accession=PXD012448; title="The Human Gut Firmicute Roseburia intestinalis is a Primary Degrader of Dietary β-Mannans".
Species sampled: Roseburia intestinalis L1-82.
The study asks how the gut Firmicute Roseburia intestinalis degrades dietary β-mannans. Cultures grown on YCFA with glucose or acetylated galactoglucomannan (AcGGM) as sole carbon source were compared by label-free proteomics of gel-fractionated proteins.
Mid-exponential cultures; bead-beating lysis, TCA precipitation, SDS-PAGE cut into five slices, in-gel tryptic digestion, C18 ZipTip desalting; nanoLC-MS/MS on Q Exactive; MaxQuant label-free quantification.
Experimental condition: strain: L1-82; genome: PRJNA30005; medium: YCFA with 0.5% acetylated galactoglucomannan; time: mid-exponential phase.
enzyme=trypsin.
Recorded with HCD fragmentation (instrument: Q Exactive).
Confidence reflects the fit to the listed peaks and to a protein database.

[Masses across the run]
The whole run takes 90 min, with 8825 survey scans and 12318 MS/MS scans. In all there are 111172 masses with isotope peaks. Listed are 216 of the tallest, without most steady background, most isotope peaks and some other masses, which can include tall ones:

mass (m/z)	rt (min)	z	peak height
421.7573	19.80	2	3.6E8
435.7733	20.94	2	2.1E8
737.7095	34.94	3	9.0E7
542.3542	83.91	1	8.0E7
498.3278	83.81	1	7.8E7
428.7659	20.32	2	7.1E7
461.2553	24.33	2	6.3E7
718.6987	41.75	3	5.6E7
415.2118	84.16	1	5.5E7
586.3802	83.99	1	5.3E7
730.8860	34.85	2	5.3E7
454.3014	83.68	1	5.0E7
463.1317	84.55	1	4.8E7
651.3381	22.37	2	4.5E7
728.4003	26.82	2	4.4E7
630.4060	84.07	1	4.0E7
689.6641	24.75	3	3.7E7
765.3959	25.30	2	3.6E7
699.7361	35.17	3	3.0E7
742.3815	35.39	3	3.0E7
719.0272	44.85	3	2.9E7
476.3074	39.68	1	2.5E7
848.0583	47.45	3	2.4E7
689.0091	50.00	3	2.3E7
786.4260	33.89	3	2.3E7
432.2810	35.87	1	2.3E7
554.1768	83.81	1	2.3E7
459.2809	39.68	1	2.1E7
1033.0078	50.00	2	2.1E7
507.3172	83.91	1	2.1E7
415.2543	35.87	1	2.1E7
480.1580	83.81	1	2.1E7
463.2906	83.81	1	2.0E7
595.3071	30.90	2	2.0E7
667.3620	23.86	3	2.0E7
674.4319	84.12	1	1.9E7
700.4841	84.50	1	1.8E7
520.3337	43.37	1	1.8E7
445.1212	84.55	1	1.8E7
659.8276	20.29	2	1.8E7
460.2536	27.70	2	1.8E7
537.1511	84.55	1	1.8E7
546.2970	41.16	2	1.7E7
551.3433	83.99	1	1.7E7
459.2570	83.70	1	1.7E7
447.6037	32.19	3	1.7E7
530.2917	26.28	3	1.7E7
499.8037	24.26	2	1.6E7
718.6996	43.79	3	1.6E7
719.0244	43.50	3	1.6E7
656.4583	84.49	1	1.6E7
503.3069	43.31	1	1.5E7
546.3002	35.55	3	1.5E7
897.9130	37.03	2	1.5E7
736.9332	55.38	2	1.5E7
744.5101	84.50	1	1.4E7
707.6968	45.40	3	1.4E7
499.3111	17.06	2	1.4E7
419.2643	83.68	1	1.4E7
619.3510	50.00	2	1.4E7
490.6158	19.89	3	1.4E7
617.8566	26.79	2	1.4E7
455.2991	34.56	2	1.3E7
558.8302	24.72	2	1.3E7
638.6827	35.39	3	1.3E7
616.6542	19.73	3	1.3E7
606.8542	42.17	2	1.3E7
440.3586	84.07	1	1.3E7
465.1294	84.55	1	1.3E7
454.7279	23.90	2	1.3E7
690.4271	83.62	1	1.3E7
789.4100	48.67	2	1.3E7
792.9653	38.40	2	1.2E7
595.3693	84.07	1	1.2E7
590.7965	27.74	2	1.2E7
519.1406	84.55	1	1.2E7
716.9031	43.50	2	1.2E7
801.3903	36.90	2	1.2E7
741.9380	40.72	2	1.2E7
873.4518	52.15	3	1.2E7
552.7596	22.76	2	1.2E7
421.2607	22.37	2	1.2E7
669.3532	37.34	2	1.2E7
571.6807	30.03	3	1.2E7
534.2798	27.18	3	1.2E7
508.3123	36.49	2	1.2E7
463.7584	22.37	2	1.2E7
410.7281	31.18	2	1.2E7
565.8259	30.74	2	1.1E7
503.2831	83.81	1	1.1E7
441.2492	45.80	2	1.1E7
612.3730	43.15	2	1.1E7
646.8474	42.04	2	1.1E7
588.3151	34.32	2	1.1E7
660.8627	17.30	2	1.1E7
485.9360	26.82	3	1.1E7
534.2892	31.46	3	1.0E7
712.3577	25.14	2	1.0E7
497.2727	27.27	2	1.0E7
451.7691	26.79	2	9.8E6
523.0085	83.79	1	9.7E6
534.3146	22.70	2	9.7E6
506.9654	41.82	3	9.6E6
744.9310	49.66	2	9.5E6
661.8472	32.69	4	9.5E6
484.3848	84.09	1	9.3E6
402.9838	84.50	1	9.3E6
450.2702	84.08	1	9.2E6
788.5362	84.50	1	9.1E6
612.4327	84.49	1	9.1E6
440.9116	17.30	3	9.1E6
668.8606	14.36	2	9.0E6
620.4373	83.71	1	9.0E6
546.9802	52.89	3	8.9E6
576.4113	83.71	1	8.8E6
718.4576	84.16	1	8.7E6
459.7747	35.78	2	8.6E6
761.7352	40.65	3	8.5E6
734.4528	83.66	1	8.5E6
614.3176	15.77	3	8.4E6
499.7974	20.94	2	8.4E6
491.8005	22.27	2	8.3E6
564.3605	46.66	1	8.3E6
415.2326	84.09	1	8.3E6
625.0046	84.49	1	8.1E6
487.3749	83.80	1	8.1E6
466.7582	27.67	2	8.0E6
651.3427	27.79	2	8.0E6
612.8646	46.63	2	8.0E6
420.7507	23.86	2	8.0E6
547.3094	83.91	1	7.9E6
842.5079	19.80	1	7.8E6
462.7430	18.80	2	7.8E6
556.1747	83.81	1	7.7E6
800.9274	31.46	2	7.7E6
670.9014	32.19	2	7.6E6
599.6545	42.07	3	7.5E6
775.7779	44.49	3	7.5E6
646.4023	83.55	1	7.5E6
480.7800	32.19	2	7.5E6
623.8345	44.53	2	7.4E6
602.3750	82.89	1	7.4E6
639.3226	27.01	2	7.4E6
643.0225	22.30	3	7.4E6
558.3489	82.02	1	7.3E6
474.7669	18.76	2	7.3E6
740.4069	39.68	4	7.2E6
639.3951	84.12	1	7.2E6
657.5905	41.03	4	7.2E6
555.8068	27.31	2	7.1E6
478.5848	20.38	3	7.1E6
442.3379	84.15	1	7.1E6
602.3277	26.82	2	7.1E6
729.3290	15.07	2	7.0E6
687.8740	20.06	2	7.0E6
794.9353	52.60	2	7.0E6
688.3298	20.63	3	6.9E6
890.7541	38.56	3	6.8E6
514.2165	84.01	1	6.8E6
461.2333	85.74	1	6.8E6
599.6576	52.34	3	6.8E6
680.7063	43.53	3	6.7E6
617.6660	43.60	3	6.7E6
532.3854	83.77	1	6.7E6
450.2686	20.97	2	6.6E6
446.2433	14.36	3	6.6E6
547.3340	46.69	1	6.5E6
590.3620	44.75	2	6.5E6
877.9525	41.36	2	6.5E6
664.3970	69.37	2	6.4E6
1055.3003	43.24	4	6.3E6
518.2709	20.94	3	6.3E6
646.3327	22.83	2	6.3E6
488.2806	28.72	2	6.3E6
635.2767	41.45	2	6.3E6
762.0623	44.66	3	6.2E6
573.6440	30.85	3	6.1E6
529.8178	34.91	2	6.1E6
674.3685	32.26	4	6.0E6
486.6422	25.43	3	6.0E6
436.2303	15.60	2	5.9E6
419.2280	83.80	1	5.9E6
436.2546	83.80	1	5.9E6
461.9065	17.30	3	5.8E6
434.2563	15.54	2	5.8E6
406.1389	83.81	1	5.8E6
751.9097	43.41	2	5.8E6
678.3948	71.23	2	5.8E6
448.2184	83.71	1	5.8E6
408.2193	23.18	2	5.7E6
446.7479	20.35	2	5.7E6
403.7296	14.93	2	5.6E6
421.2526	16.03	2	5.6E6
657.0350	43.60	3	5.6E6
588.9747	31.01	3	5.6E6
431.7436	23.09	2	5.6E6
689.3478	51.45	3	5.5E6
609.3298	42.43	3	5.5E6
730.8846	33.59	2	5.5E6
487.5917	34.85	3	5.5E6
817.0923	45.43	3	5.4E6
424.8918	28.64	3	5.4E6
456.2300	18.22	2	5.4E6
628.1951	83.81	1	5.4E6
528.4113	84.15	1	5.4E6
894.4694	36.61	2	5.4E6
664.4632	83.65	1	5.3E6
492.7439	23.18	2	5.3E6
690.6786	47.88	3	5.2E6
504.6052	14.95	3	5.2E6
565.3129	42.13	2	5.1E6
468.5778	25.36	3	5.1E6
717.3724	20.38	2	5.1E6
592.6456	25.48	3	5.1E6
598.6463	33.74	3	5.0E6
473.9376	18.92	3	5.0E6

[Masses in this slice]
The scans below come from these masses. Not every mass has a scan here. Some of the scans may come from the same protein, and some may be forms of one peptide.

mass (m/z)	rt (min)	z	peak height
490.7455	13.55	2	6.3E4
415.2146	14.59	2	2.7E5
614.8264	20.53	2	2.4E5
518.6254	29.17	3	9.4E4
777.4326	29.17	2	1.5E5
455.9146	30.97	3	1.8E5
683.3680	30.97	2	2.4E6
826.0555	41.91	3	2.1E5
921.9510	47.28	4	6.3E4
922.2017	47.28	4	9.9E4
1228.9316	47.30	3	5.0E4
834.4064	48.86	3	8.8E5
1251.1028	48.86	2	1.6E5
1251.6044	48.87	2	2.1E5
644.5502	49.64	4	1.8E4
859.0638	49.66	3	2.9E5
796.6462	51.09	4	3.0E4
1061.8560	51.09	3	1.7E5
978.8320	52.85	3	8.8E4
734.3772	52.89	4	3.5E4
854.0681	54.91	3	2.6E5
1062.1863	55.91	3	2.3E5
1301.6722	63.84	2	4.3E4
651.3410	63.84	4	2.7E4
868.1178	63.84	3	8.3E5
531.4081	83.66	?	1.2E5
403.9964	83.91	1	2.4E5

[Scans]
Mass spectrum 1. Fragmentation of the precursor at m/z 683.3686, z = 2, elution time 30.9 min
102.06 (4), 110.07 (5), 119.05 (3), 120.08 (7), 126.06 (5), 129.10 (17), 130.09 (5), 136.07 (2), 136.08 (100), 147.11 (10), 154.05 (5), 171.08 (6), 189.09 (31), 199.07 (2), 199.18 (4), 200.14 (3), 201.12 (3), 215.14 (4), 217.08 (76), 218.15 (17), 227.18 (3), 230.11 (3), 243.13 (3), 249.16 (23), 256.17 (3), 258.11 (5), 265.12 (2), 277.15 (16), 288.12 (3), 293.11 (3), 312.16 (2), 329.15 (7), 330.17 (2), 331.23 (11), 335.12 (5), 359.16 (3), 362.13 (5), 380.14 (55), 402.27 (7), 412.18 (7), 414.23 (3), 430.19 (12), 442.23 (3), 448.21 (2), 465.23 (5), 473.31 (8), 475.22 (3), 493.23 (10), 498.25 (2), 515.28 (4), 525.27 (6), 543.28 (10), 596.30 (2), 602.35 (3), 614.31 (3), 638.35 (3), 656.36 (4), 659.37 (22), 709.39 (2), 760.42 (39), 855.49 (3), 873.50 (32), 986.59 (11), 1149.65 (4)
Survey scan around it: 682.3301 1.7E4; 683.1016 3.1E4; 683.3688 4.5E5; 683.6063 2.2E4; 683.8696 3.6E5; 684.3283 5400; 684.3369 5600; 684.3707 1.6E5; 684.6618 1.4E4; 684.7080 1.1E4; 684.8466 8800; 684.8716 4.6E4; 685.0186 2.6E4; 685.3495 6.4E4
Top candidate: SEYLLTGEAAIAK
Assignment confidence: 99%
Fragment assignments: 136.08 Y immonium; 217.08 b2; 380.14 b3; 760.42 y8; 873.50 y9; 189.09 a2; 249.16 int. YL-CO; 659.37 y7; 129.10 y1-H2O; 218.15 y2; 277.15 int. YL; 986.59 y10; 331.23 y3; 493.23 b4; 147.11 y1; 473.31 y5; 329.15 int. GEAA; 402.27 y4; 258.11 int. GEA; 362.13 b3-H2O; 465.23 a4; 130.09 y1-NH3; 102.06 E immonium; 1149.65 y11; 215.14 int. LT; 199.18 int. LL-CO; 200.14 y2-H2O; 359.16 int. TGEA; 201.12 y2-NH3; 602.35 y6; 855.49 y9-H2O; 256.17 int. AAI; 293.11 int. EY; 475.22 b4-H2O; 288.12 int. TGE; 227.18 int. LL; 199.07 b2-H2O; 265.12 int. EY-CO

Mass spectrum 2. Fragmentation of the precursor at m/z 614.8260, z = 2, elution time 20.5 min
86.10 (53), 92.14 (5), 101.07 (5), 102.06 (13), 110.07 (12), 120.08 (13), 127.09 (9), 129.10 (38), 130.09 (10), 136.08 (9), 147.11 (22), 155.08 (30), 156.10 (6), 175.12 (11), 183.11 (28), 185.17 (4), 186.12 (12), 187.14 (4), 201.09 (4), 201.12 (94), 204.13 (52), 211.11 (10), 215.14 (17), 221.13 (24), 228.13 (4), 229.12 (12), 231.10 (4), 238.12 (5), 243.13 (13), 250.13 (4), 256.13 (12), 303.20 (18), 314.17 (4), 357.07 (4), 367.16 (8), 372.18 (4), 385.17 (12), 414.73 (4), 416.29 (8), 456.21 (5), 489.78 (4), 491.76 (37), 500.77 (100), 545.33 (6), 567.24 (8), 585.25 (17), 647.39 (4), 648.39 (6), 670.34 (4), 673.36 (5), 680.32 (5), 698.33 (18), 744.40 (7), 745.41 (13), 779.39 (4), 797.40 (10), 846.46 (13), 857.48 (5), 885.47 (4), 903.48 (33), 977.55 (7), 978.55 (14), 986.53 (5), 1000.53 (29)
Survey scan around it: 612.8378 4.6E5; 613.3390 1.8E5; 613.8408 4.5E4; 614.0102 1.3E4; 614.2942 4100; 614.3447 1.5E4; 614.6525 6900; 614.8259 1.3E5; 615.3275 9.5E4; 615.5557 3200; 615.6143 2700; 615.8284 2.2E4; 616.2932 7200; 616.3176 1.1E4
Top candidate: EVPGTEAEIVGK
Assignment confidence: 99%
Fragment assignments: 500.77 y10++; 201.12 a2; 86.10 L/I immonium; 204.13 y2; 129.10 y1-H2O; 491.76 y10-H2O++; 903.48 y9; 155.08 int. PG; 1000.53 y10; 147.11 y1; 303.20 y3; 215.14 int. EI-CO; 585.25 int. PGTEAE; 846.46 y8; 243.13 int. EI; 102.06 a1; 745.41 y7; 186.12 y2-H2O; 256.13 int. PGT; 385.17 int. PGTE; 229.12 b2; 130.09 y1-NH3; 211.11 b2-H2O; 127.09 int. PG-CO; 416.29 y4; 545.33 y5; 456.21 int. PGTEA; 238.12 int. PGT-H2O; 314.17 int. AEI; 414.73 y8-H2O++; 885.47 y9-H2O; 231.10 int. TE; 201.09 int. EA

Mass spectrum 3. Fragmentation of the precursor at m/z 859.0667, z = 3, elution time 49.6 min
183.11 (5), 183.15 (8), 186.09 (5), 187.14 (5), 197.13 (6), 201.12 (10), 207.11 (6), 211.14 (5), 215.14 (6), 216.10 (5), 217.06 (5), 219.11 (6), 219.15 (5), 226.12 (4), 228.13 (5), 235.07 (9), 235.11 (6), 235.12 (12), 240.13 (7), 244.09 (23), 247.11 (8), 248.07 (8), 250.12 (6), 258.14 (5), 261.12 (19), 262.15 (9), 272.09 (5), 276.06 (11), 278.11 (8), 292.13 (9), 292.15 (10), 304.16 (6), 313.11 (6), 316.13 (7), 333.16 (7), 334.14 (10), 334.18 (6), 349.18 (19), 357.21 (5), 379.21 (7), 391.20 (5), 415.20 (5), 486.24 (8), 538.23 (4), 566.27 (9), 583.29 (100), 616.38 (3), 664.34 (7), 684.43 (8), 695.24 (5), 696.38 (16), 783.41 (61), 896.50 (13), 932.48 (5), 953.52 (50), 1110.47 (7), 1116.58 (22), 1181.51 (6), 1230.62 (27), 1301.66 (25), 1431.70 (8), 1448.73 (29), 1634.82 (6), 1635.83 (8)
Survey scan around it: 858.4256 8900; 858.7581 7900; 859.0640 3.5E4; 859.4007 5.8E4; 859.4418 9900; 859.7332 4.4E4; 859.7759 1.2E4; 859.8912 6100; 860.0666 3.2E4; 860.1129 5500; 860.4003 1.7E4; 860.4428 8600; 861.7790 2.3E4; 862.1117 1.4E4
Top candidate: GADC[+57.0215]SGFVM[+15.9949]SVFANYGISLPHSSR
Assignment confidence: 99%
Fragment assignments: 583.29 y5; 783.41 y7; 953.52 y9; 1448.73 y13; 1230.62 y11; 1301.66 y12; 244.09 b3; 1116.58 y10; 349.18 y3; 696.38 y6; 896.50 y8; 235.12 int. PH; 276.06 int. DC[+57.0215]; 292.15 y5++; 201.12 int. IS; 334.14 int. VM[+15.9949]S; 292.13 int. SGF; 262.15 y2; 566.27 y5-NH3; 235.07 int. M[+15.9949]S; 278.11 int. NY; 247.11 int. VM[+15.9949]; 1635.83 y15 isotope; 183.15 int. LP-CO; 486.24 y4; 1431.70 y13-NH3; 248.07 int. C[+57.0215]S; 240.13 int. GIS-H2O; 333.16 int. FAN; 316.13 int. VM[+15.9949]S-H2O; 1634.82 y15; 219.11 int. FA; 304.16 int. GFV; 334.18 int. SVF; 250.12 int. NY-CO; 183.11 int. IS-H2O; 695.24 b7; 258.14 int. GIS; 186.09 int. AN; 211.14 int. LP; 216.10 a3; 217.06 int. M[+15.9949]S-H2O; 391.20 int. SGFV

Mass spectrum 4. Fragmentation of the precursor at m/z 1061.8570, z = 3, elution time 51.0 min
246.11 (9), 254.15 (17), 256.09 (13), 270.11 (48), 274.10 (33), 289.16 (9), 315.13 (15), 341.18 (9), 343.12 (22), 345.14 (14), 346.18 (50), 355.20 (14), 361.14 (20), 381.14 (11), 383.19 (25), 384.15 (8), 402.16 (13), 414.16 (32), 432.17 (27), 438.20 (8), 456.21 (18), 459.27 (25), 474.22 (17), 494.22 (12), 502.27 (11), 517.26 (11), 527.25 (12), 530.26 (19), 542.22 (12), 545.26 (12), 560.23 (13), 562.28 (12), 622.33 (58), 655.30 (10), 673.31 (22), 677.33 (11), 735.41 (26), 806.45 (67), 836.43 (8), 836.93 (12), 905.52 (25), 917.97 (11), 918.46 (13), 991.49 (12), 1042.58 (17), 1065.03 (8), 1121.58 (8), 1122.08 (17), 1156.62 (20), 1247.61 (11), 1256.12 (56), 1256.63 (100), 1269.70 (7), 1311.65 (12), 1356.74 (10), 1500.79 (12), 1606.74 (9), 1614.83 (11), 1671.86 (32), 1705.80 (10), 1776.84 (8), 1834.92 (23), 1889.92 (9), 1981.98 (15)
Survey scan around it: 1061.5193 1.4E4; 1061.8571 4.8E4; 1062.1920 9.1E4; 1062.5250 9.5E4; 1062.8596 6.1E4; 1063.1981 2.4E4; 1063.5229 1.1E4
Top candidate: ISASDAQPGDLFFYGNGSSINHVAIYIGGGR
Assignment confidence: 99%
Fragment assignments: 1256.63 y24++ isotope; 806.45 y8; 622.33 y6; 1256.12 y24++; 346.18 y4; 270.11 int. PGD; 274.10 int. ASD; 1671.86 y17; 735.41 y7; 905.52 y9; 459.27 y5; 383.19 int. PGDL; 1834.92 y18; 673.31 b7; 1156.62 y11; 361.14 int. SASD; 530.26 int. PGDLF; 456.21 b5-H2O; 254.15 b3-H2O; 1042.58 y10; 1122.08 y21++ isotope; 474.22 b5; 1981.98 y19; 315.13 int. DAQ; 345.14 int. ASDA; 256.09 int. ASD-H2O; 402.16 int. SDAQ; 991.49 y19++; 1500.79 y15; 527.25 b6-H2O; 545.26 b6; 1311.65 y25-NH3++; 836.93 y17++ isotope; 1614.83 y16; 1247.61 y24-NH3++; 917.97 y18++; 517.26 a6; 677.33 int. PGDLFF; 655.30 b7-H2O; 1356.74 y13; 341.18 b4-H2O; 246.11 int. SAS; 289.16 y3; 1065.03 y20++; 1121.58 y21++; 836.43 y17++; 1269.70 y12

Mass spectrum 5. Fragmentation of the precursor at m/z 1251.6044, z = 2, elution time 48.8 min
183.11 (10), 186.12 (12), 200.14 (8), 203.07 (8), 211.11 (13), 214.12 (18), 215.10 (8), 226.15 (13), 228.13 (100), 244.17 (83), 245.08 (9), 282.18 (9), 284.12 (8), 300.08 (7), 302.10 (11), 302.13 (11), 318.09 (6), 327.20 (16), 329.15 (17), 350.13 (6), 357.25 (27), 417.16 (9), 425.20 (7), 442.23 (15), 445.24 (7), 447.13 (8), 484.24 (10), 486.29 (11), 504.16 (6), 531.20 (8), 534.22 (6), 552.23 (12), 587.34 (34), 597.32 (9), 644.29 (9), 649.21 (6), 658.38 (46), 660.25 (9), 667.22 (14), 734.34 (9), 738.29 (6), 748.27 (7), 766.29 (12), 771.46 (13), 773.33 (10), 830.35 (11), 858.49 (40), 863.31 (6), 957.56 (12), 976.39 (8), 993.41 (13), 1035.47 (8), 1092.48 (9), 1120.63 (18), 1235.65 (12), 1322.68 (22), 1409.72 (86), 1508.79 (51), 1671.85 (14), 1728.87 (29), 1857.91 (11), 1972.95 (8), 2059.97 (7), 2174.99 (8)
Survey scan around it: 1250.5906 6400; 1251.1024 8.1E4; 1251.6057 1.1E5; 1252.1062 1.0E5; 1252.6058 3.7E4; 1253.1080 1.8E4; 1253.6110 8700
Top candidate: INVDSDEGYVSSDYVSIATELPK with an M+1 precursor
Assignment confidence: 99%
Fragment assignments: 228.13 b2; 1409.72 y13; 244.17 y2; 1508.79 y14; 658.38 y6; 858.49 y8; 587.34 y5; 1728.87 y16; 357.25 y3; 1322.68 y12; 1120.63 y10; 214.12 int. NV; 329.15 int. NVD; 327.20 b3; 442.23 b4; 1671.85 y15; 226.15 y2-H2O; 993.41 b9; 211.11 b2-NH3; 771.46 y7; 957.56 y9; 186.12 int. NV-CO; 1235.65 y11; 830.35 b8; 302.13 int. VDS; 486.29 y4; 302.10 int. DEG; 1857.91 y17; 773.33 b7; 1092.48 b10; 417.16 int. VDSD; 644.29 b6; 245.08 int. DE; 215.10 int. VD; 200.14 a2; 447.13 int. DSDE; 203.07 int. DS; 284.12 int. VDS-H2O; 976.39 b9-NH3; 2174.99 y20; 1972.95 y18; 2059.97 y19; 300.08 int. DSD-H2O; 425.20 b4-NH3; 318.09 int. DSD; 350.13 int. EGY

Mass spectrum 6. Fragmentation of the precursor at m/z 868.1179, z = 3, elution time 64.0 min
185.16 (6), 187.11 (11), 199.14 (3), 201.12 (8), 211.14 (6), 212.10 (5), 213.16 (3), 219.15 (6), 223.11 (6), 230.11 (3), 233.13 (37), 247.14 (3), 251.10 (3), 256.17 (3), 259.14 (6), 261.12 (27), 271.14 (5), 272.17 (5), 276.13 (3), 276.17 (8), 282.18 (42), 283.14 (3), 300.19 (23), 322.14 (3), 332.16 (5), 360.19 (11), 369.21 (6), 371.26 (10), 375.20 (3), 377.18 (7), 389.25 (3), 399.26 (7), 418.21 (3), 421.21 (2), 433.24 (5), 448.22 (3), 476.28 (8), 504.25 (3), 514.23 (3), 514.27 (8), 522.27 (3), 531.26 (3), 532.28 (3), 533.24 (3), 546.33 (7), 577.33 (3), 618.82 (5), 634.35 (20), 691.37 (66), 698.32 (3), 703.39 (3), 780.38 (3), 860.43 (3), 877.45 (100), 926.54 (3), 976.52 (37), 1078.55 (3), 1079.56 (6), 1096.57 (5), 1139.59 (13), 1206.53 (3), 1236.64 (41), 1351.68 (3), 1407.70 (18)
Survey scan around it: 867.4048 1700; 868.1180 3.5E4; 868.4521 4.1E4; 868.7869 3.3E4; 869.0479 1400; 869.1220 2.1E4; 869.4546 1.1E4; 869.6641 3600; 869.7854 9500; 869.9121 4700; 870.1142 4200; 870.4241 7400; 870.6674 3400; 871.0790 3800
Top candidate: VSLVSYATQFVGNPYVWGGTSLTR
Assignment confidence: 99%
Fragment assignments: 877.45 y8; 691.37 y7; 282.18 b3-H2O; 1236.64 y11; 233.13 int. PY-CO; 976.52 y9; 261.12 int. PY; 300.19 b3; 634.35 y6; 1407.70 y13; 1139.59 y10; 187.11 b2; 360.19 int. PYV; 371.26 a4; 476.28 y4; 201.12 int. SL; 276.17 y2; 377.18 int. TQF; 399.26 b4; 185.16 int. LV-CO; 259.14 y2-NH3; 223.11 int. SY-CO; 219.15 int. FV-CO; 1096.57 b10; 212.10 int. NP; 271.14 int. VGN; 618.82 y11++; 322.14 int. SYA; 1078.55 b10-H2O; 577.33 y5; 230.11 int. TQ; 251.10 int. SY; 448.22 int. ATQF; 389.25 y3; 860.43 y8-NH3; 247.14 int. FV; 276.13 int. QF; 375.20 int. QFV; 213.16 int. LV; 418.21 int. FVGN; 421.21 int. VSYA

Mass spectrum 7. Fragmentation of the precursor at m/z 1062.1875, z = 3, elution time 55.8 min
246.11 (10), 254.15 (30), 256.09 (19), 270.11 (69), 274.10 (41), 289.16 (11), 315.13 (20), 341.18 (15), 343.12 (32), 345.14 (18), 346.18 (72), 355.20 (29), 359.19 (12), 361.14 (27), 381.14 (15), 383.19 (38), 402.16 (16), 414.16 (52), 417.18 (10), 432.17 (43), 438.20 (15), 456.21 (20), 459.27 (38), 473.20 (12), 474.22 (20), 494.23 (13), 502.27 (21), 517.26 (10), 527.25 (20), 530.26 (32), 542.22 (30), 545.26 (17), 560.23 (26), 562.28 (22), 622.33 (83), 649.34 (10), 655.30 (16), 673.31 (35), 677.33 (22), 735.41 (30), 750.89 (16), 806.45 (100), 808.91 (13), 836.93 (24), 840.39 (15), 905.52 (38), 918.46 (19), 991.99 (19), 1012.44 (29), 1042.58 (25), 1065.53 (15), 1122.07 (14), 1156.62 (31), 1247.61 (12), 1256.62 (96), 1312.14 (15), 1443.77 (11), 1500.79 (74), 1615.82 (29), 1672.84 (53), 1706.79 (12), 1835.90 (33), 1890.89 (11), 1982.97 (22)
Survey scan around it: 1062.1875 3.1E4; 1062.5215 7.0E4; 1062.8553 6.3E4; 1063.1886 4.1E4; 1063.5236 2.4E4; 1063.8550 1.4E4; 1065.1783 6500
Relative to scan 4, this peptide measures about 0.99 Da heavier. Recurring here: that scan's y5, y6, y7, y8, y9, y10, y11 and y15. Moved by the same mass, divided by the ion's charge: that scan's y16 to 1615.82, y17 to 1672.84, y17++ to 836.93, y18 to 1835.90, y18++ to 918.46.
Top candidate: ISASDAQPGDLFFYGN[+0.9840]GSSINHVAIYIGGGR
Assignment confidence: 99%
Fragment assignments: 806.45 y8; 1256.62 y24++; 622.33 y6; 1500.79 y15; 346.18 y4; 270.11 int. PGD; 1672.84 y17; 274.10 int. ASD; 383.19 int. PGDL; 905.52 y9; 459.27 y5; 673.31 b7; 1835.90 y18; 530.26 int. PGDLF; 1156.62 y11; 735.41 y7; 254.15 b3-H2O; 1615.82 y16; 361.14 int. SASD; 1042.58 y10; 836.93 y17++; 677.33 int. PGDLFF; 1982.97 y19; 527.25 b6-H2O; 474.22 b5; 456.21 b5-H2O; 315.13 int. DAQ; 256.09 int. ASD-H2O; 918.46 y18++; 991.99 y19++; 345.14 int. ASDA; 545.26 b6; 750.89 y15++; 655.30 b7-H2O; 402.16 int. SDAQ; 1065.53 y20++; 1312.14 y25-NH3++; 341.18 b4-H2O; 1122.07 y21++; 1247.61 y24-H2O++; 359.19 b4; 289.16 y3; 1443.77 y14; 517.26 a6; 246.11 int. SAS

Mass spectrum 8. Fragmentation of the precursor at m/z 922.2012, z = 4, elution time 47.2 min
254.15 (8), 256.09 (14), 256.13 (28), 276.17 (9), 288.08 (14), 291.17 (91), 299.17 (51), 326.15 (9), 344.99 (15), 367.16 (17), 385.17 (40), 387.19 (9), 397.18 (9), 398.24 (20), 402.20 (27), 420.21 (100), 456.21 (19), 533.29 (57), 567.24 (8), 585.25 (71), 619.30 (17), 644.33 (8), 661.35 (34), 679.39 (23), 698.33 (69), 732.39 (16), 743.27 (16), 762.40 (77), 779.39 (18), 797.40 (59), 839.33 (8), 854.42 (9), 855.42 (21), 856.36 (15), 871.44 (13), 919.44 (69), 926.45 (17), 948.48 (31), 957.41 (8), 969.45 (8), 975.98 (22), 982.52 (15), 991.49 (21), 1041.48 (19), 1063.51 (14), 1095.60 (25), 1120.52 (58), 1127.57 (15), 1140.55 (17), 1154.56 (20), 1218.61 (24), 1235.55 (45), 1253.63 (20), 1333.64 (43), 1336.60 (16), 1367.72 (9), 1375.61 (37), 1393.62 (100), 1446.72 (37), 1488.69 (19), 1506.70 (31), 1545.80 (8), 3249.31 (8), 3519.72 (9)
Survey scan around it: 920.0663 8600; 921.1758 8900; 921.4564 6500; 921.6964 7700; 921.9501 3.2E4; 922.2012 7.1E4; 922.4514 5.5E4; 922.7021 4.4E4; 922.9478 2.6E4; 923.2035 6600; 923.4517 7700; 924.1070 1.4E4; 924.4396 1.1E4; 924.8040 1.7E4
Top candidate: EVPGTEAEIVGKLPNNAGC[+57.0215]EIIGTDGDWTQIESGK with an M+1 precursor
Assignment confidence: 65%
Also possible: EVPGTEAIEVGKLPNNAGC[+57.0215]EIIGTDGDWTQIESGK with an M+1 precursor (confidence 10%); EVPGTEAEIVGKLPNN[+0.9840]AGC[+57.0215]EIIGTDGDWTQIESGK (confidence 5%); EVPGTEAEIVGKLPN[+0.9840]NAGC[+57.0215]EIIGTDGDWTQIESGK (confidence 5%)
Fragment assignments, taking the likeliest candidate: 1393.62 y13; 420.21 y4; 291.17 y3; 762.40 y7; 585.25 int. PGTEAE; 1120.52 y10; 533.29 y5; 1235.55 y11; 385.17 int. PGTE; 1375.61 y13-H2O; 661.35 y6; 1506.70 y14; 948.48 y8; 256.13 int. PGT; 402.20 y4-H2O; 456.21 int. PGTEA; 1488.69 y14-H2O; 926.45 b9; 1336.60 y12; 1063.51 y9; 288.08 int. DGD; 387.19 int. IGTD; 397.18 int. PNNA; 326.15 int. PNN; 644.33 y6-NH3; 254.15 int. VPG

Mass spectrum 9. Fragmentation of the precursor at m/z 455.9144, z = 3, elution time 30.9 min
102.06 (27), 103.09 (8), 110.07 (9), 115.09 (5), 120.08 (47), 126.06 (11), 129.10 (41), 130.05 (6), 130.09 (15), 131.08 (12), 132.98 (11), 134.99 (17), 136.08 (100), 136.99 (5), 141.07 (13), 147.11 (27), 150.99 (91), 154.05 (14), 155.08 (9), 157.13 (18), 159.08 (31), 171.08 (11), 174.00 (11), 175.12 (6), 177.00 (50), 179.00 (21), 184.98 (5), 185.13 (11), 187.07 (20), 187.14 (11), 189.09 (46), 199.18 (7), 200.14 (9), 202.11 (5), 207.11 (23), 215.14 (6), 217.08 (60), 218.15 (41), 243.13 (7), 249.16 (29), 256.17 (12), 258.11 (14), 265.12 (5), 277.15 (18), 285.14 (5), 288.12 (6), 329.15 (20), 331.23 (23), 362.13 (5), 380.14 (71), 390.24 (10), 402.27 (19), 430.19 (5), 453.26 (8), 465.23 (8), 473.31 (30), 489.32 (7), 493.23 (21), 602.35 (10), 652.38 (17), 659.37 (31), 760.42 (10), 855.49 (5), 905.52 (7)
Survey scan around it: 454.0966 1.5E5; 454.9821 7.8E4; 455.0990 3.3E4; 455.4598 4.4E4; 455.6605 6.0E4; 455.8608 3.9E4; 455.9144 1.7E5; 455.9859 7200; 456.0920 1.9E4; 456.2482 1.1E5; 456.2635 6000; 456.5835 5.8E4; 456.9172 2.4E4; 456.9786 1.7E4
The same neutral mass as scan 1, at another charge and at about the same time. Recurring here: that scan's y1, y2, y3, y4, y5, y6, y7 and y8.
Top candidate: SEYLLTGEAAIAK
Assignment confidence: 99%
Fragment assignments: 136.08 Y immonium; 380.14 b3; 217.08 b2; 189.09 a2; 218.15 y2; 129.10 y1-H2O; 159.08 int. TG; 659.37 y7; 473.31 y5; 249.16 int. YL-CO; 102.06 E immonium; 147.11 y1; 331.23 y3; 493.23 b4; 329.15 int. GEAA; 187.07 int. GE; 402.27 y4; 157.13 int. AI-CO; 277.15 int. YL; 130.09 y1-NH3; 258.11 int. GEA; 141.07 int. TG-H2O; 256.17 int. AAI; 131.08 int. TG-CO; 187.14 int. LT-CO; 185.13 int. AI; 760.42 y8; 602.35 y6; 200.14 y2-H2O; 465.23 a4; 215.14 int. LT; 288.12 int. TGE; 855.49 y9-H2O; 362.13 b3-H2O

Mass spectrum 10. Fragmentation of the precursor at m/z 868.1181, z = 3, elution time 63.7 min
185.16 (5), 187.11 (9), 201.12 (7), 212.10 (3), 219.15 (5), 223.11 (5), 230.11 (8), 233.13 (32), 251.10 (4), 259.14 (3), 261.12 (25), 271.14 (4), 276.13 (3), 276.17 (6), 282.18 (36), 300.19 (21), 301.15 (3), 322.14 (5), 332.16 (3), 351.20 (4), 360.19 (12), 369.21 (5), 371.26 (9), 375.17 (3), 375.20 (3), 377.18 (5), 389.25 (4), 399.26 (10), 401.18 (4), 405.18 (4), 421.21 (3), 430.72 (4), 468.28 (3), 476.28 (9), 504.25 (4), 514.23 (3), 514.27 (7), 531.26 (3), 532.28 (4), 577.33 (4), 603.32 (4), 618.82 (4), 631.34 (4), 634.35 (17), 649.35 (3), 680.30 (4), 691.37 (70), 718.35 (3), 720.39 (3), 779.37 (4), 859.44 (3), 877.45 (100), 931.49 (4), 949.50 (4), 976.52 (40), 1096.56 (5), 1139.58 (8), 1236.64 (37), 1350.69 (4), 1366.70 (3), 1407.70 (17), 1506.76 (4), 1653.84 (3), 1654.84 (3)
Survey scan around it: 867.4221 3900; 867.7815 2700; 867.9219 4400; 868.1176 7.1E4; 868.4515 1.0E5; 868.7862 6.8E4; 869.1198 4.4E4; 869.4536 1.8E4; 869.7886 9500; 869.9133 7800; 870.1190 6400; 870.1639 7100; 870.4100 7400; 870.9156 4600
The same precursor as scan 6 and at about the same time. Recurring here: scan 6's y6, y7, y8, y9, y10, y11, y11++ and y13.
Top candidate: VSLVSYATQFVGNPYVWGGTSLTR
Assignment confidence: 99%
Fragment assignments: 877.45 y8; 691.37 y7; 976.52 y9; 1236.64 y11; 282.18 b3-H2O; 233.13 int. PY-CO; 261.12 int. PY; 300.19 b3; 1407.70 y13; 634.35 y6; 360.19 int. PYV; 399.26 b4; 187.11 b2; 476.28 y4; 371.26 a4; 230.11 int. TQ; 1139.58 y10; 201.12 int. SL; 276.17 y2; 223.11 int. SY-CO; 377.18 int. TQF; 1096.56 b10; 322.14 int. SYA; 251.10 int. SY; 577.33 y5; 1506.76 y14; 1350.69 y12; 618.82 y11++; 931.49 b9-H2O; 949.50 b9; 631.34 b6-H2O; 389.25 y3; 271.14 int. VGN; 430.72 y8-NH3++; 276.13 int. QF; 375.20 int. QFV; 259.14 y2-NH3; 720.39 b7; 1366.70 b13; 212.10 int. NP; 301.15 int. ATQ; 649.35 b6; 859.44 y8-H2O; 1654.84 y15 isotope; 468.28 b5-H2O; 375.17 int. NPY; 421.21 int. VSYA; 1653.84 y15

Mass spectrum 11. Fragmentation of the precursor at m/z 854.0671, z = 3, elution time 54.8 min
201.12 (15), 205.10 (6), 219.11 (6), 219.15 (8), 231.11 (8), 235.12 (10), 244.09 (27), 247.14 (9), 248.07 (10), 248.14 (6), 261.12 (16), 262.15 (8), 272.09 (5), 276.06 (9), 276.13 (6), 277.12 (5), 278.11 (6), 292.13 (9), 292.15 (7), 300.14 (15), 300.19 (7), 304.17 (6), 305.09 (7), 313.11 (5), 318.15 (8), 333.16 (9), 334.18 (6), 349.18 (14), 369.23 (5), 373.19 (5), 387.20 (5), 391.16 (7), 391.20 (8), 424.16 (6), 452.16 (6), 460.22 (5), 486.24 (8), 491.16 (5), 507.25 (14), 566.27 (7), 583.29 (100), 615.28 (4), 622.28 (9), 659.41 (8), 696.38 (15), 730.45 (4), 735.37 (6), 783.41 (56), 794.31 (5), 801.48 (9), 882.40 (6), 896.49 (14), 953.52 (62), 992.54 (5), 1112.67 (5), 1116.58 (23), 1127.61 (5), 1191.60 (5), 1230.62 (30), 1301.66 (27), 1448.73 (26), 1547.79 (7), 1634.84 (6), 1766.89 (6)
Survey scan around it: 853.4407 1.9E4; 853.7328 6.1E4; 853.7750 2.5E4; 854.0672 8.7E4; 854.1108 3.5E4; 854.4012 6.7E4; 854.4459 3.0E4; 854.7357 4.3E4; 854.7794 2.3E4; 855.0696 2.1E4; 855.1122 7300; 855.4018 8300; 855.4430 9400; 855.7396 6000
Top candidate: GADC[+57.0215]SGFVMSVFANYGISLPHSSR with an M+1 precursor
Assignment confidence: 99%
Fragment assignments: 583.29 y5; 953.52 y9; 783.41 y7; 1230.62 y11; 244.09 b3; 1301.66 y12; 1448.73 y13; 1116.58 y10; 201.12 int. IS; 300.14 int. VMS-H2O; 696.38 y6; 349.18 y3; 896.49 y8; 235.12 int. PH; 248.07 int. C[+57.0215]S; 247.14 int. FV; 333.16 int. FAN; 292.13 int. SGF; 276.06 int. DC[+57.0215]; 486.24 y4; 262.15 y2; 318.15 int. VMS; 231.11 int. VM; 219.15 int. FV-CO; 391.20 int. SGFV; 305.09 int. C[+57.0215]SG; 292.15 y5++; 566.27 y5-NH3; 1547.79 y14; 1634.84 y15; 219.11 int. FA; 452.16 int. C[+57.0215]SGF; 205.10 int. GF; 278.11 int. NY; 304.17 int. GFV; 334.18 int. SVF; 794.31 b8; 491.16 b5

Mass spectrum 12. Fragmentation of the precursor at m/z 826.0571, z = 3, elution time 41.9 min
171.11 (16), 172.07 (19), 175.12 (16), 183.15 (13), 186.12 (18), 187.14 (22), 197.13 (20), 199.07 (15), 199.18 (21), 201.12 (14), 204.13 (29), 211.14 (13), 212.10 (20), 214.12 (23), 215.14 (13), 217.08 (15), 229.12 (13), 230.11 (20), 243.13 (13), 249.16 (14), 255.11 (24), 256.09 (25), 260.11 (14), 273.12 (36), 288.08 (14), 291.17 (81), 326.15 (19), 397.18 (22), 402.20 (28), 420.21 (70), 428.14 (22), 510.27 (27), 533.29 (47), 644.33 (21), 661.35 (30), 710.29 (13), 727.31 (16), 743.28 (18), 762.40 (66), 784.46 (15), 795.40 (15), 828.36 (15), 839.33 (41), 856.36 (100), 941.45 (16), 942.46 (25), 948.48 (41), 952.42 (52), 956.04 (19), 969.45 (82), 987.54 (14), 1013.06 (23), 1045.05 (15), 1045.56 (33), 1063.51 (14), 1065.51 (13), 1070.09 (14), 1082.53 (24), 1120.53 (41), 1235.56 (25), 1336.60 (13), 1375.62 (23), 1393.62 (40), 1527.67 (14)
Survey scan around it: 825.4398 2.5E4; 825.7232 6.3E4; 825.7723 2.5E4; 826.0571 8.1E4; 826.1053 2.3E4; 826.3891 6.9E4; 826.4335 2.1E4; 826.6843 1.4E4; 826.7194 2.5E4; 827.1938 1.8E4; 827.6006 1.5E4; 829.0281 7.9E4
Top candidate: LPNNAGC[+57.0215]EIIGTDGDWTQIESGK with an M+1 precursor
Assignment confidence: 99%
Fragment assignments: 856.36 b8; 969.45 b9; 291.17 y3; 420.21 y4; 762.40 y7; 952.42 b9-NH3; 533.29 y5; 948.48 y8; 839.33 b8-NH3; 1120.53 y10; 1393.62 y13; 661.35 y6; 204.13 y2; 402.20 y4-H2O; 510.27 b5; 1235.56 y11; 942.46 a9 isotope; 1082.53 b10; 1375.62 y13-H2O; 397.18 int. PNNA; 644.33 y6-NH3; 212.10 int. PN; 230.11 int. TQ; 326.15 int. PNN; 186.12 y2-H2O; 727.31 b7; 171.11 int. IG; 941.45 a9; 199.07 int. TD-H2O; 217.08 int. TD; 828.36 a8; 1527.67 b15; 288.08 int. DGD; 1063.51 y9; 215.14 int. EI-CO; 183.15 a2; 211.14 b2; 1065.51 b10-NH3; 1336.60 y12; 243.13 int. EI; 710.29 b7-NH3

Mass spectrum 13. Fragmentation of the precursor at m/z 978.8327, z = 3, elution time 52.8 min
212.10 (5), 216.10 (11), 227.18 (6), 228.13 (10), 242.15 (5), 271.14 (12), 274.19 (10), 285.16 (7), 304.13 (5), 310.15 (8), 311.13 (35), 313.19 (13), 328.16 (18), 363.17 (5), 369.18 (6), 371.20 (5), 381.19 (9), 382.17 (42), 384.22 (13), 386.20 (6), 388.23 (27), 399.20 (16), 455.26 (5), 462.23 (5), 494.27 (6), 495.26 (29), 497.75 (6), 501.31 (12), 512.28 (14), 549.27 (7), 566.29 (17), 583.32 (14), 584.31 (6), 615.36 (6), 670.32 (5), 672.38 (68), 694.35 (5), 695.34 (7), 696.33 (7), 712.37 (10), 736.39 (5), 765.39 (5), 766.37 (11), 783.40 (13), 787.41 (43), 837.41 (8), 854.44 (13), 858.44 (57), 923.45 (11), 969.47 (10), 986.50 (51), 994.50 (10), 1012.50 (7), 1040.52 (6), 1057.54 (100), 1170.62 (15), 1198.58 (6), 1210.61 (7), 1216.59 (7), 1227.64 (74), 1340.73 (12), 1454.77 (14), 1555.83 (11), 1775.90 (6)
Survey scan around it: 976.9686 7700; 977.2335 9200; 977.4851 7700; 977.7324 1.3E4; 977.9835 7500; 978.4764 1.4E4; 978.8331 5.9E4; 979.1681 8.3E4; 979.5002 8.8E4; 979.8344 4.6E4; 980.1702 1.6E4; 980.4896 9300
Top candidate: QAQALAEAASAFGYTNLGIAQADGNINVR
Assignment confidence: 99%
Fragment assignments: 1057.54 y10; 1227.64 y12; 672.38 y6; 858.44 y8; 986.50 y9; 787.41 y7; 382.17 b4-NH3; 311.13 b3-NH3; 495.26 b5-NH3; 388.23 y3; 328.16 b3; 566.29 b6-NH3; 399.20 b4; 1170.62 y11; 512.28 b5; 583.32 b6; 1454.77 y14; 384.22 int. AQAL; 854.44 b9; 313.19 int. QAL; 783.40 b8; 1340.73 y13; 271.14 int. AQA; 501.31 y4; 1555.83 y15; 216.10 int. TN; 766.37 b8-NH3; 923.45 b10-H2O; 274.19 y2; 994.50 b11-H2O; 712.37 b7; 228.13 int. NL; 969.47 y9-NH3; 381.19 b4-H2O; 310.15 b3-H2O; 837.41 b9-NH3; 1216.59 b13; 1210.61 y12-NH3; 695.34 b7-NH3; 285.16 int. NLG; 1012.50 b11; 1775.90 y17; 615.36 y5; 1040.52 y10-NH3; 386.20 int. TNLG; 1198.58 b13-H2O; 494.27 b5-H2O; 371.20 y3-NH3; 242.15 int. GIA; 694.35 b7-H2O; 765.39 b8-H2O; 363.17 int. SAFG

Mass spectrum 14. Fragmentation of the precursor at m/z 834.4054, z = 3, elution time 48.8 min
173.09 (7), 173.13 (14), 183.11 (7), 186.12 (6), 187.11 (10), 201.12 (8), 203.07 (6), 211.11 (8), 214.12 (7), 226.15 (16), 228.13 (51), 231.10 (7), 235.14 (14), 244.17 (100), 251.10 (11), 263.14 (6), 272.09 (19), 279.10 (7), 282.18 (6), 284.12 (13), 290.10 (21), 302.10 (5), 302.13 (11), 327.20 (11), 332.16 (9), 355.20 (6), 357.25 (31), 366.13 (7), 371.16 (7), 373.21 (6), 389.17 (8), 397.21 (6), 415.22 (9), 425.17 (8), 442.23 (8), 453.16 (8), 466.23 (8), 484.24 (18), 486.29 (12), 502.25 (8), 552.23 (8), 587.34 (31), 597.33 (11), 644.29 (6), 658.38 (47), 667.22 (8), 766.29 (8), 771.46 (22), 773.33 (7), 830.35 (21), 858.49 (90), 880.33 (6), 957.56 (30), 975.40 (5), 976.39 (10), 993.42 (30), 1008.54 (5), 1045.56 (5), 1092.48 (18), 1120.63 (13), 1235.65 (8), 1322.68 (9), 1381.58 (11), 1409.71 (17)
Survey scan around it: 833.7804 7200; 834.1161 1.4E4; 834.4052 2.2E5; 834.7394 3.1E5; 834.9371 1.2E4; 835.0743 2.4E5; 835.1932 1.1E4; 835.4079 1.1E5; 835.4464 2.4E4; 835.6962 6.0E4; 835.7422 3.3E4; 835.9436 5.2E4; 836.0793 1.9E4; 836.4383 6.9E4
Top candidate: INVDSDEGYVSSDYVSIATELPK
Assignment confidence: 99%
Fragment assignments: 244.17 y2; 858.49 y8; 228.13 b2; 658.38 y6; 357.25 y3; 587.34 y5; 957.56 y9; 993.42 b9; 771.46 y7; 830.35 b8; 290.10 int. SSD; 272.09 int. SSD-H2O; 1092.48 b10; 1409.71 y13; 226.15 y2-H2O; 235.14 int. YV-CO; 173.13 int. SI-CO; 1120.63 y10; 284.12 int. VDS-H2O; 486.29 y4; 302.13 int. VDS; 251.10 int. DY-CO; 327.20 b3; 1381.58 b13; 187.11 int. VS; 976.39 b9-NH3; 415.22 int. IATE; 1322.68 y12; 453.16 int. SSDY; 442.23 b4; 389.17 int. VSSD; 201.12 int. SI; 211.11 b2-NH3; 1235.65 y11; 214.12 int. NV; 773.33 b7; 279.10 int. DY; 231.10 int. TE; 173.09 int. AT; 366.13 int. SDY; 183.11 int. SI-H2O; 644.29 b6; 263.14 int. YV; 186.12 int. NV-CO; 373.21 int. SIAT; 203.07 int. DS; 302.10 int. DEG; 975.40 b9-H2O

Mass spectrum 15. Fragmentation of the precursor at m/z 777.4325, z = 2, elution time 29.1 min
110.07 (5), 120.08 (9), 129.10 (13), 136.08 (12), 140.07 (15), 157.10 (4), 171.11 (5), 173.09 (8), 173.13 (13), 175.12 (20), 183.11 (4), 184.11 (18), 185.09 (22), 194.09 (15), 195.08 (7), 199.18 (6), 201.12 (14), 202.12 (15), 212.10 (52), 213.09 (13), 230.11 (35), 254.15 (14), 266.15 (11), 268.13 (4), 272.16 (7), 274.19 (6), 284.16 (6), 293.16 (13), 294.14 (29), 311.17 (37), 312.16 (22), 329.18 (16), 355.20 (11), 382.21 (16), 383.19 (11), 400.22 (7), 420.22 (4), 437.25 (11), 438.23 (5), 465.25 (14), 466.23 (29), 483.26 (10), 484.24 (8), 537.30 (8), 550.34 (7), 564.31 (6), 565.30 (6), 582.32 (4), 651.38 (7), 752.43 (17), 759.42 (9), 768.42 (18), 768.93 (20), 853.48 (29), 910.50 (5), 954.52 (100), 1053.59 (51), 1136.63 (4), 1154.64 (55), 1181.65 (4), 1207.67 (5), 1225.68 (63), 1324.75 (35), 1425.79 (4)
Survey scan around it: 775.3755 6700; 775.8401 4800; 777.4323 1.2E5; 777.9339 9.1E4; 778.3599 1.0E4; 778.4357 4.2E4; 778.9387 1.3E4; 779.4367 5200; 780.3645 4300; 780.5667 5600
Top candidate: QTVATVTTTTLYVR
Assignment confidence: 99%
Fragment assignments: 954.52 y8; 1225.68 y11; 1154.64 y10; 212.10 b2-H2O; 1053.59 y9; 311.17 b3-H2O; 1324.75 y12; 230.11 b2; 853.48 y7; 312.16 b3-NH3; 175.12 y1; 768.93 prec-H2O++ isotope; 768.42 prec-H2O++; 752.43 y6; 329.18 b3; 382.21 b4-H2O; 202.12 a2; 254.15 int. TVA-H2O; 201.12 int. TV; 173.13 int. TV-CO; 213.09 b2-NH3; 136.08 Y immonium; 383.19 b4-NH3; 437.25 y3; 483.26 b5-H2O; 484.24 b5-NH3; 173.09 int. AT; 651.38 y5; 550.34 y4; 272.16 int. TVA; 400.22 b4; 274.19 y2; 171.11 int. VA; 1207.67 y11-H2O; 582.32 b6-H2O; 420.22 y3-NH3; 1425.79 y13; 183.11 int. TV-H2O; 1136.63 y10-H2O

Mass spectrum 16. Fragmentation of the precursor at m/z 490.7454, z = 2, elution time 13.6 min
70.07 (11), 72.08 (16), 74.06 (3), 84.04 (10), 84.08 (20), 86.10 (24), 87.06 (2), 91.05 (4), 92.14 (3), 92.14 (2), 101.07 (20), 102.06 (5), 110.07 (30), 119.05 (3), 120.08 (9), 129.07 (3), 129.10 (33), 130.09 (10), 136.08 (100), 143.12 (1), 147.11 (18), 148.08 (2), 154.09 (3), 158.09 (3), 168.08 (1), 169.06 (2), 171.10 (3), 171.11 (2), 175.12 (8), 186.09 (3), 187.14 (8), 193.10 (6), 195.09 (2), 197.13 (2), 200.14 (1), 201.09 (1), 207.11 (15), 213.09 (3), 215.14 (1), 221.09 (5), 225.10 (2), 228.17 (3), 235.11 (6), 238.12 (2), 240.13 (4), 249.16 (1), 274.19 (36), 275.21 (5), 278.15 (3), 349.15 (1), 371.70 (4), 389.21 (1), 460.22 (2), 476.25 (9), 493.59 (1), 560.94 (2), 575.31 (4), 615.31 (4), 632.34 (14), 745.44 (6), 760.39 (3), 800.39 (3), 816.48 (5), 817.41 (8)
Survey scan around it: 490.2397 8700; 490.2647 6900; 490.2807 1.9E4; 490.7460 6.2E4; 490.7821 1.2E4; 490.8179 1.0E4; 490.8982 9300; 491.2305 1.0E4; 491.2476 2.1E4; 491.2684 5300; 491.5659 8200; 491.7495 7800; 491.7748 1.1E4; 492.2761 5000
Top candidate: YGQGVSDVR
Assignment confidence: 99%
Fragment assignments: 136.08 Y immonium; 274.19 y2; 101.07 Q immonium; 72.08 V immonium; 632.34 y6; 84.04 Q-NH3 immonium; 476.25 y4; 817.41 y8; 175.12 y1; 193.10 a2; 221.09 b2; 575.31 y5; 371.70 y7-H2O++; 615.31 y6-NH3; 800.39 y8-NH3; 186.09 int. GQ; 158.09 y1-NH3; 760.39 y7; 389.21 y3; 349.15 b3

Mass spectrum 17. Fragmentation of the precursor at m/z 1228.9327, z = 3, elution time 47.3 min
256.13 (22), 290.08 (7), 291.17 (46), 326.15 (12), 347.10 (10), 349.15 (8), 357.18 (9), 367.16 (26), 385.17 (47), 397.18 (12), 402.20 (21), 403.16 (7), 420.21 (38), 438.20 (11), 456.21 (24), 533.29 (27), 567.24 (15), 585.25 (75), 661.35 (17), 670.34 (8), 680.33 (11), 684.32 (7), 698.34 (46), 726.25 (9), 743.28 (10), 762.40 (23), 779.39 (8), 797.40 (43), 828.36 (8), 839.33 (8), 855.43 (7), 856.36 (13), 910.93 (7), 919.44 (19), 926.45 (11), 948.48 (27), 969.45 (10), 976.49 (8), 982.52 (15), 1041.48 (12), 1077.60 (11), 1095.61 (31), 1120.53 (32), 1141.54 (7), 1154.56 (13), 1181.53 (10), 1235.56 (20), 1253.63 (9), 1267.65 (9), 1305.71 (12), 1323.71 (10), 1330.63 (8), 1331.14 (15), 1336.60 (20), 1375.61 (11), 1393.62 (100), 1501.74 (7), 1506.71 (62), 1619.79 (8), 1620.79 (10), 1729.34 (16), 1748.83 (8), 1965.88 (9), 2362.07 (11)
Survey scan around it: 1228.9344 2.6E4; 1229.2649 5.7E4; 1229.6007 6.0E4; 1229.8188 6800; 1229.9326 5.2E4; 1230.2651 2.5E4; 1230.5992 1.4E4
Top candidate: EVPGTEAEIVGKLPNNAGC[+57.0215]EIIGTDGDWTQIESGK
Assignment confidence: 95%
Fragment assignments: 1393.62 y13; 585.25 int. PGTEAE; 1506.71 y14; 385.17 int. PGTE; 291.17 y3; 420.21 y4; 1120.53 y10; 948.48 y8; 533.29 y5; 456.21 int. PGTEA; 762.40 y7; 256.13 int. PGT; 402.20 y4-H2O; 1235.56 y11; 1336.60 y12; 661.35 y6; 1331.14 y25++ isotope; 397.18 int. PNNA; 1305.71 b13-H2O; 326.15 int. PNN; 926.45 b9; 1375.61 y13-H2O; 2362.07 y22; 347.10 int. GC[+57.0215]E; 1620.79 y15 isotope; 1323.71 b13; 1181.53 y22++; 1965.88 y18; 1748.83 y16; 1619.79 y15; 1330.63 y25++; 684.32 b7; 403.16 int. C[+57.0215]EI; 290.08 int. C[+57.0215]E

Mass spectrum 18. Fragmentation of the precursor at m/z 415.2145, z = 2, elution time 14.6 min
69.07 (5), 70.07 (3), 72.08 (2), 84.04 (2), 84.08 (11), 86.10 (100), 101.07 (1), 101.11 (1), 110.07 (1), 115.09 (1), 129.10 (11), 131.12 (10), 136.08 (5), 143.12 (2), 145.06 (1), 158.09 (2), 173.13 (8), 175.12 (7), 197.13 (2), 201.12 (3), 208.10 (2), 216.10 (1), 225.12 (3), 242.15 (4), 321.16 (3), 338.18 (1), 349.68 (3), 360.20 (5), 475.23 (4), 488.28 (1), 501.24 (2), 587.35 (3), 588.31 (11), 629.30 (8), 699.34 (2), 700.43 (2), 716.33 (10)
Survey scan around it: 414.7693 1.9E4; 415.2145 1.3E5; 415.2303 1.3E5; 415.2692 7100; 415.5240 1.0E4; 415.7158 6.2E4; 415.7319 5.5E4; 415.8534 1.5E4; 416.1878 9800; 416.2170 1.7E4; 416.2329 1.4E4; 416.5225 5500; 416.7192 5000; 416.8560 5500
Top candidate: ISGAYYR
Assignment confidence: 99%
Fragment assignments: 86.10 L/I immonium; 716.33 y6; 173.13 a2; 629.30 y5; 175.12 y1; 136.08 Y immonium; 201.12 b2; 321.16 y2-NH3; 158.09 y1-NH3; 501.24 y3; 338.18 y2; 216.10 int. SGA; 145.06 int. SG

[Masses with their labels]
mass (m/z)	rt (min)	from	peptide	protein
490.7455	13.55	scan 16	YGQGVSDVR	NlpC/P60 family protein (C7GDK2)
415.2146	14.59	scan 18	ISGAYYR	NlpC/P60 family protein (C7GDK2)
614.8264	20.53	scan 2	EVPGTEAEIVGK	NlpC/P60 family protein (C7GDK2)
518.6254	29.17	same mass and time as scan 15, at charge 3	QTVATVTTTTLYVR	NlpC/P60 family protein (C7GDK2)
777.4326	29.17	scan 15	QTVATVTTTTLYVR	NlpC/P60 family protein (C7GDK2)
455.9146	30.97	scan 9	SEYLLTGEAAIAK	NlpC/P60 family protein (C7GDK2)
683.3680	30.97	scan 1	SEYLLTGEAAIAK	NlpC/P60 family protein (C7GDK2)
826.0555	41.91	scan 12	LPNNAGC[+57.0215]EIIGTDGDWTQIESGK with an M+1 precursor	NlpC/P60 family protein (C7GDK2)
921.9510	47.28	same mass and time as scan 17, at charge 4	EVPGTEAEIVGKLPNNAGC[+57.0215]EIIGTDGDWTQIESGK	NlpC/P60 family protein (C7GDK2)
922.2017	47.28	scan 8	EVPGTEAEIVGKLPNNAGC[+57.0215]EIIGTDGDWTQIESGK with an M+1 precursor (uncertain)	NlpC/P60 family protein (C7GDK2), if the peptide is right
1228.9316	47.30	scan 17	EVPGTEAEIVGKLPNNAGC[+57.0215]EIIGTDGDWTQIESGK	NlpC/P60 family protein (C7GDK2)
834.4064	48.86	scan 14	INVDSDEGYVSSDYVSIATELPK	NlpC/P60 family protein (C7GDK2)
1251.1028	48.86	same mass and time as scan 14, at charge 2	INVDSDEGYVSSDYVSIATELPK	NlpC/P60 family protein (C7GDK2)
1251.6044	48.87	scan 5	INVDSDEGYVSSDYVSIATELPK with an M+1 precursor	NlpC/P60 family protein (C7GDK2)
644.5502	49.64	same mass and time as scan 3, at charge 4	GADC[+57.0215]SGFVM[+15.9949]SVFANYGISLPHSSR	NlpC/P60 family protein (C7GDK2)
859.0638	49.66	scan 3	GADC[+57.0215]SGFVM[+15.9949]SVFANYGISLPHSSR	NlpC/P60 family protein (C7GDK2)
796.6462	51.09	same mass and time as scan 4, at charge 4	ISASDAQPGDLFFYGNGSSINHVAIYIGGGR	NlpC/P60 family protein (C7GDK2)
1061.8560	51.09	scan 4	ISASDAQPGDLFFYGNGSSINHVAIYIGGGR	NlpC/P60 family protein (C7GDK2)
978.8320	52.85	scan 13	QAQALAEAASAFGYTNLGIAQADGNINVR	NlpC/P60 family protein (C7GDK2)
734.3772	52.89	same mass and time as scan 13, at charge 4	QAQALAEAASAFGYTNLGIAQADGNINVR	NlpC/P60 family protein (C7GDK2)
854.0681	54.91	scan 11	GADC[+57.0215]SGFVMSVFANYGISLPHSSR with an M+1 precursor	NlpC/P60 family protein (C7GDK2)
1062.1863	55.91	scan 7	ISASDAQPGDLFFYGN[+0.9840]GSSINHVAIYIGGGR	NlpC/P60 family protein (C7GDK2)
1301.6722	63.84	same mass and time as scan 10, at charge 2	VSLVSYATQFVGNPYVWGGTSLTR	NlpC/P60 family protein (C7GDK2)
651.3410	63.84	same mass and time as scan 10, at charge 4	VSLVSYATQFVGNPYVWGGTSLTR	NlpC/P60 family protein (C7GDK2)
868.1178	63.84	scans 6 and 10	VSLVSYATQFVGNPYVWGGTSLTR	NlpC/P60 family protein (C7GDK2)
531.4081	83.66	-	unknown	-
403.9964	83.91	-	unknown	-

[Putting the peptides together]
- Scans 1, 2, 3, 4, 5, 6, 7, 9, 10, 11, 12, 13, 14, 15, 16, 17 and 18: 12 peptides of NlpC/P60 family protein (ROSINTL182_08003, C7GDK2). These scans cover residues 129-192, 199-211, 217-230, 261-283, 292-348, 357-387 and 400-406 of its 417 residues. Scan 8 may belong here too.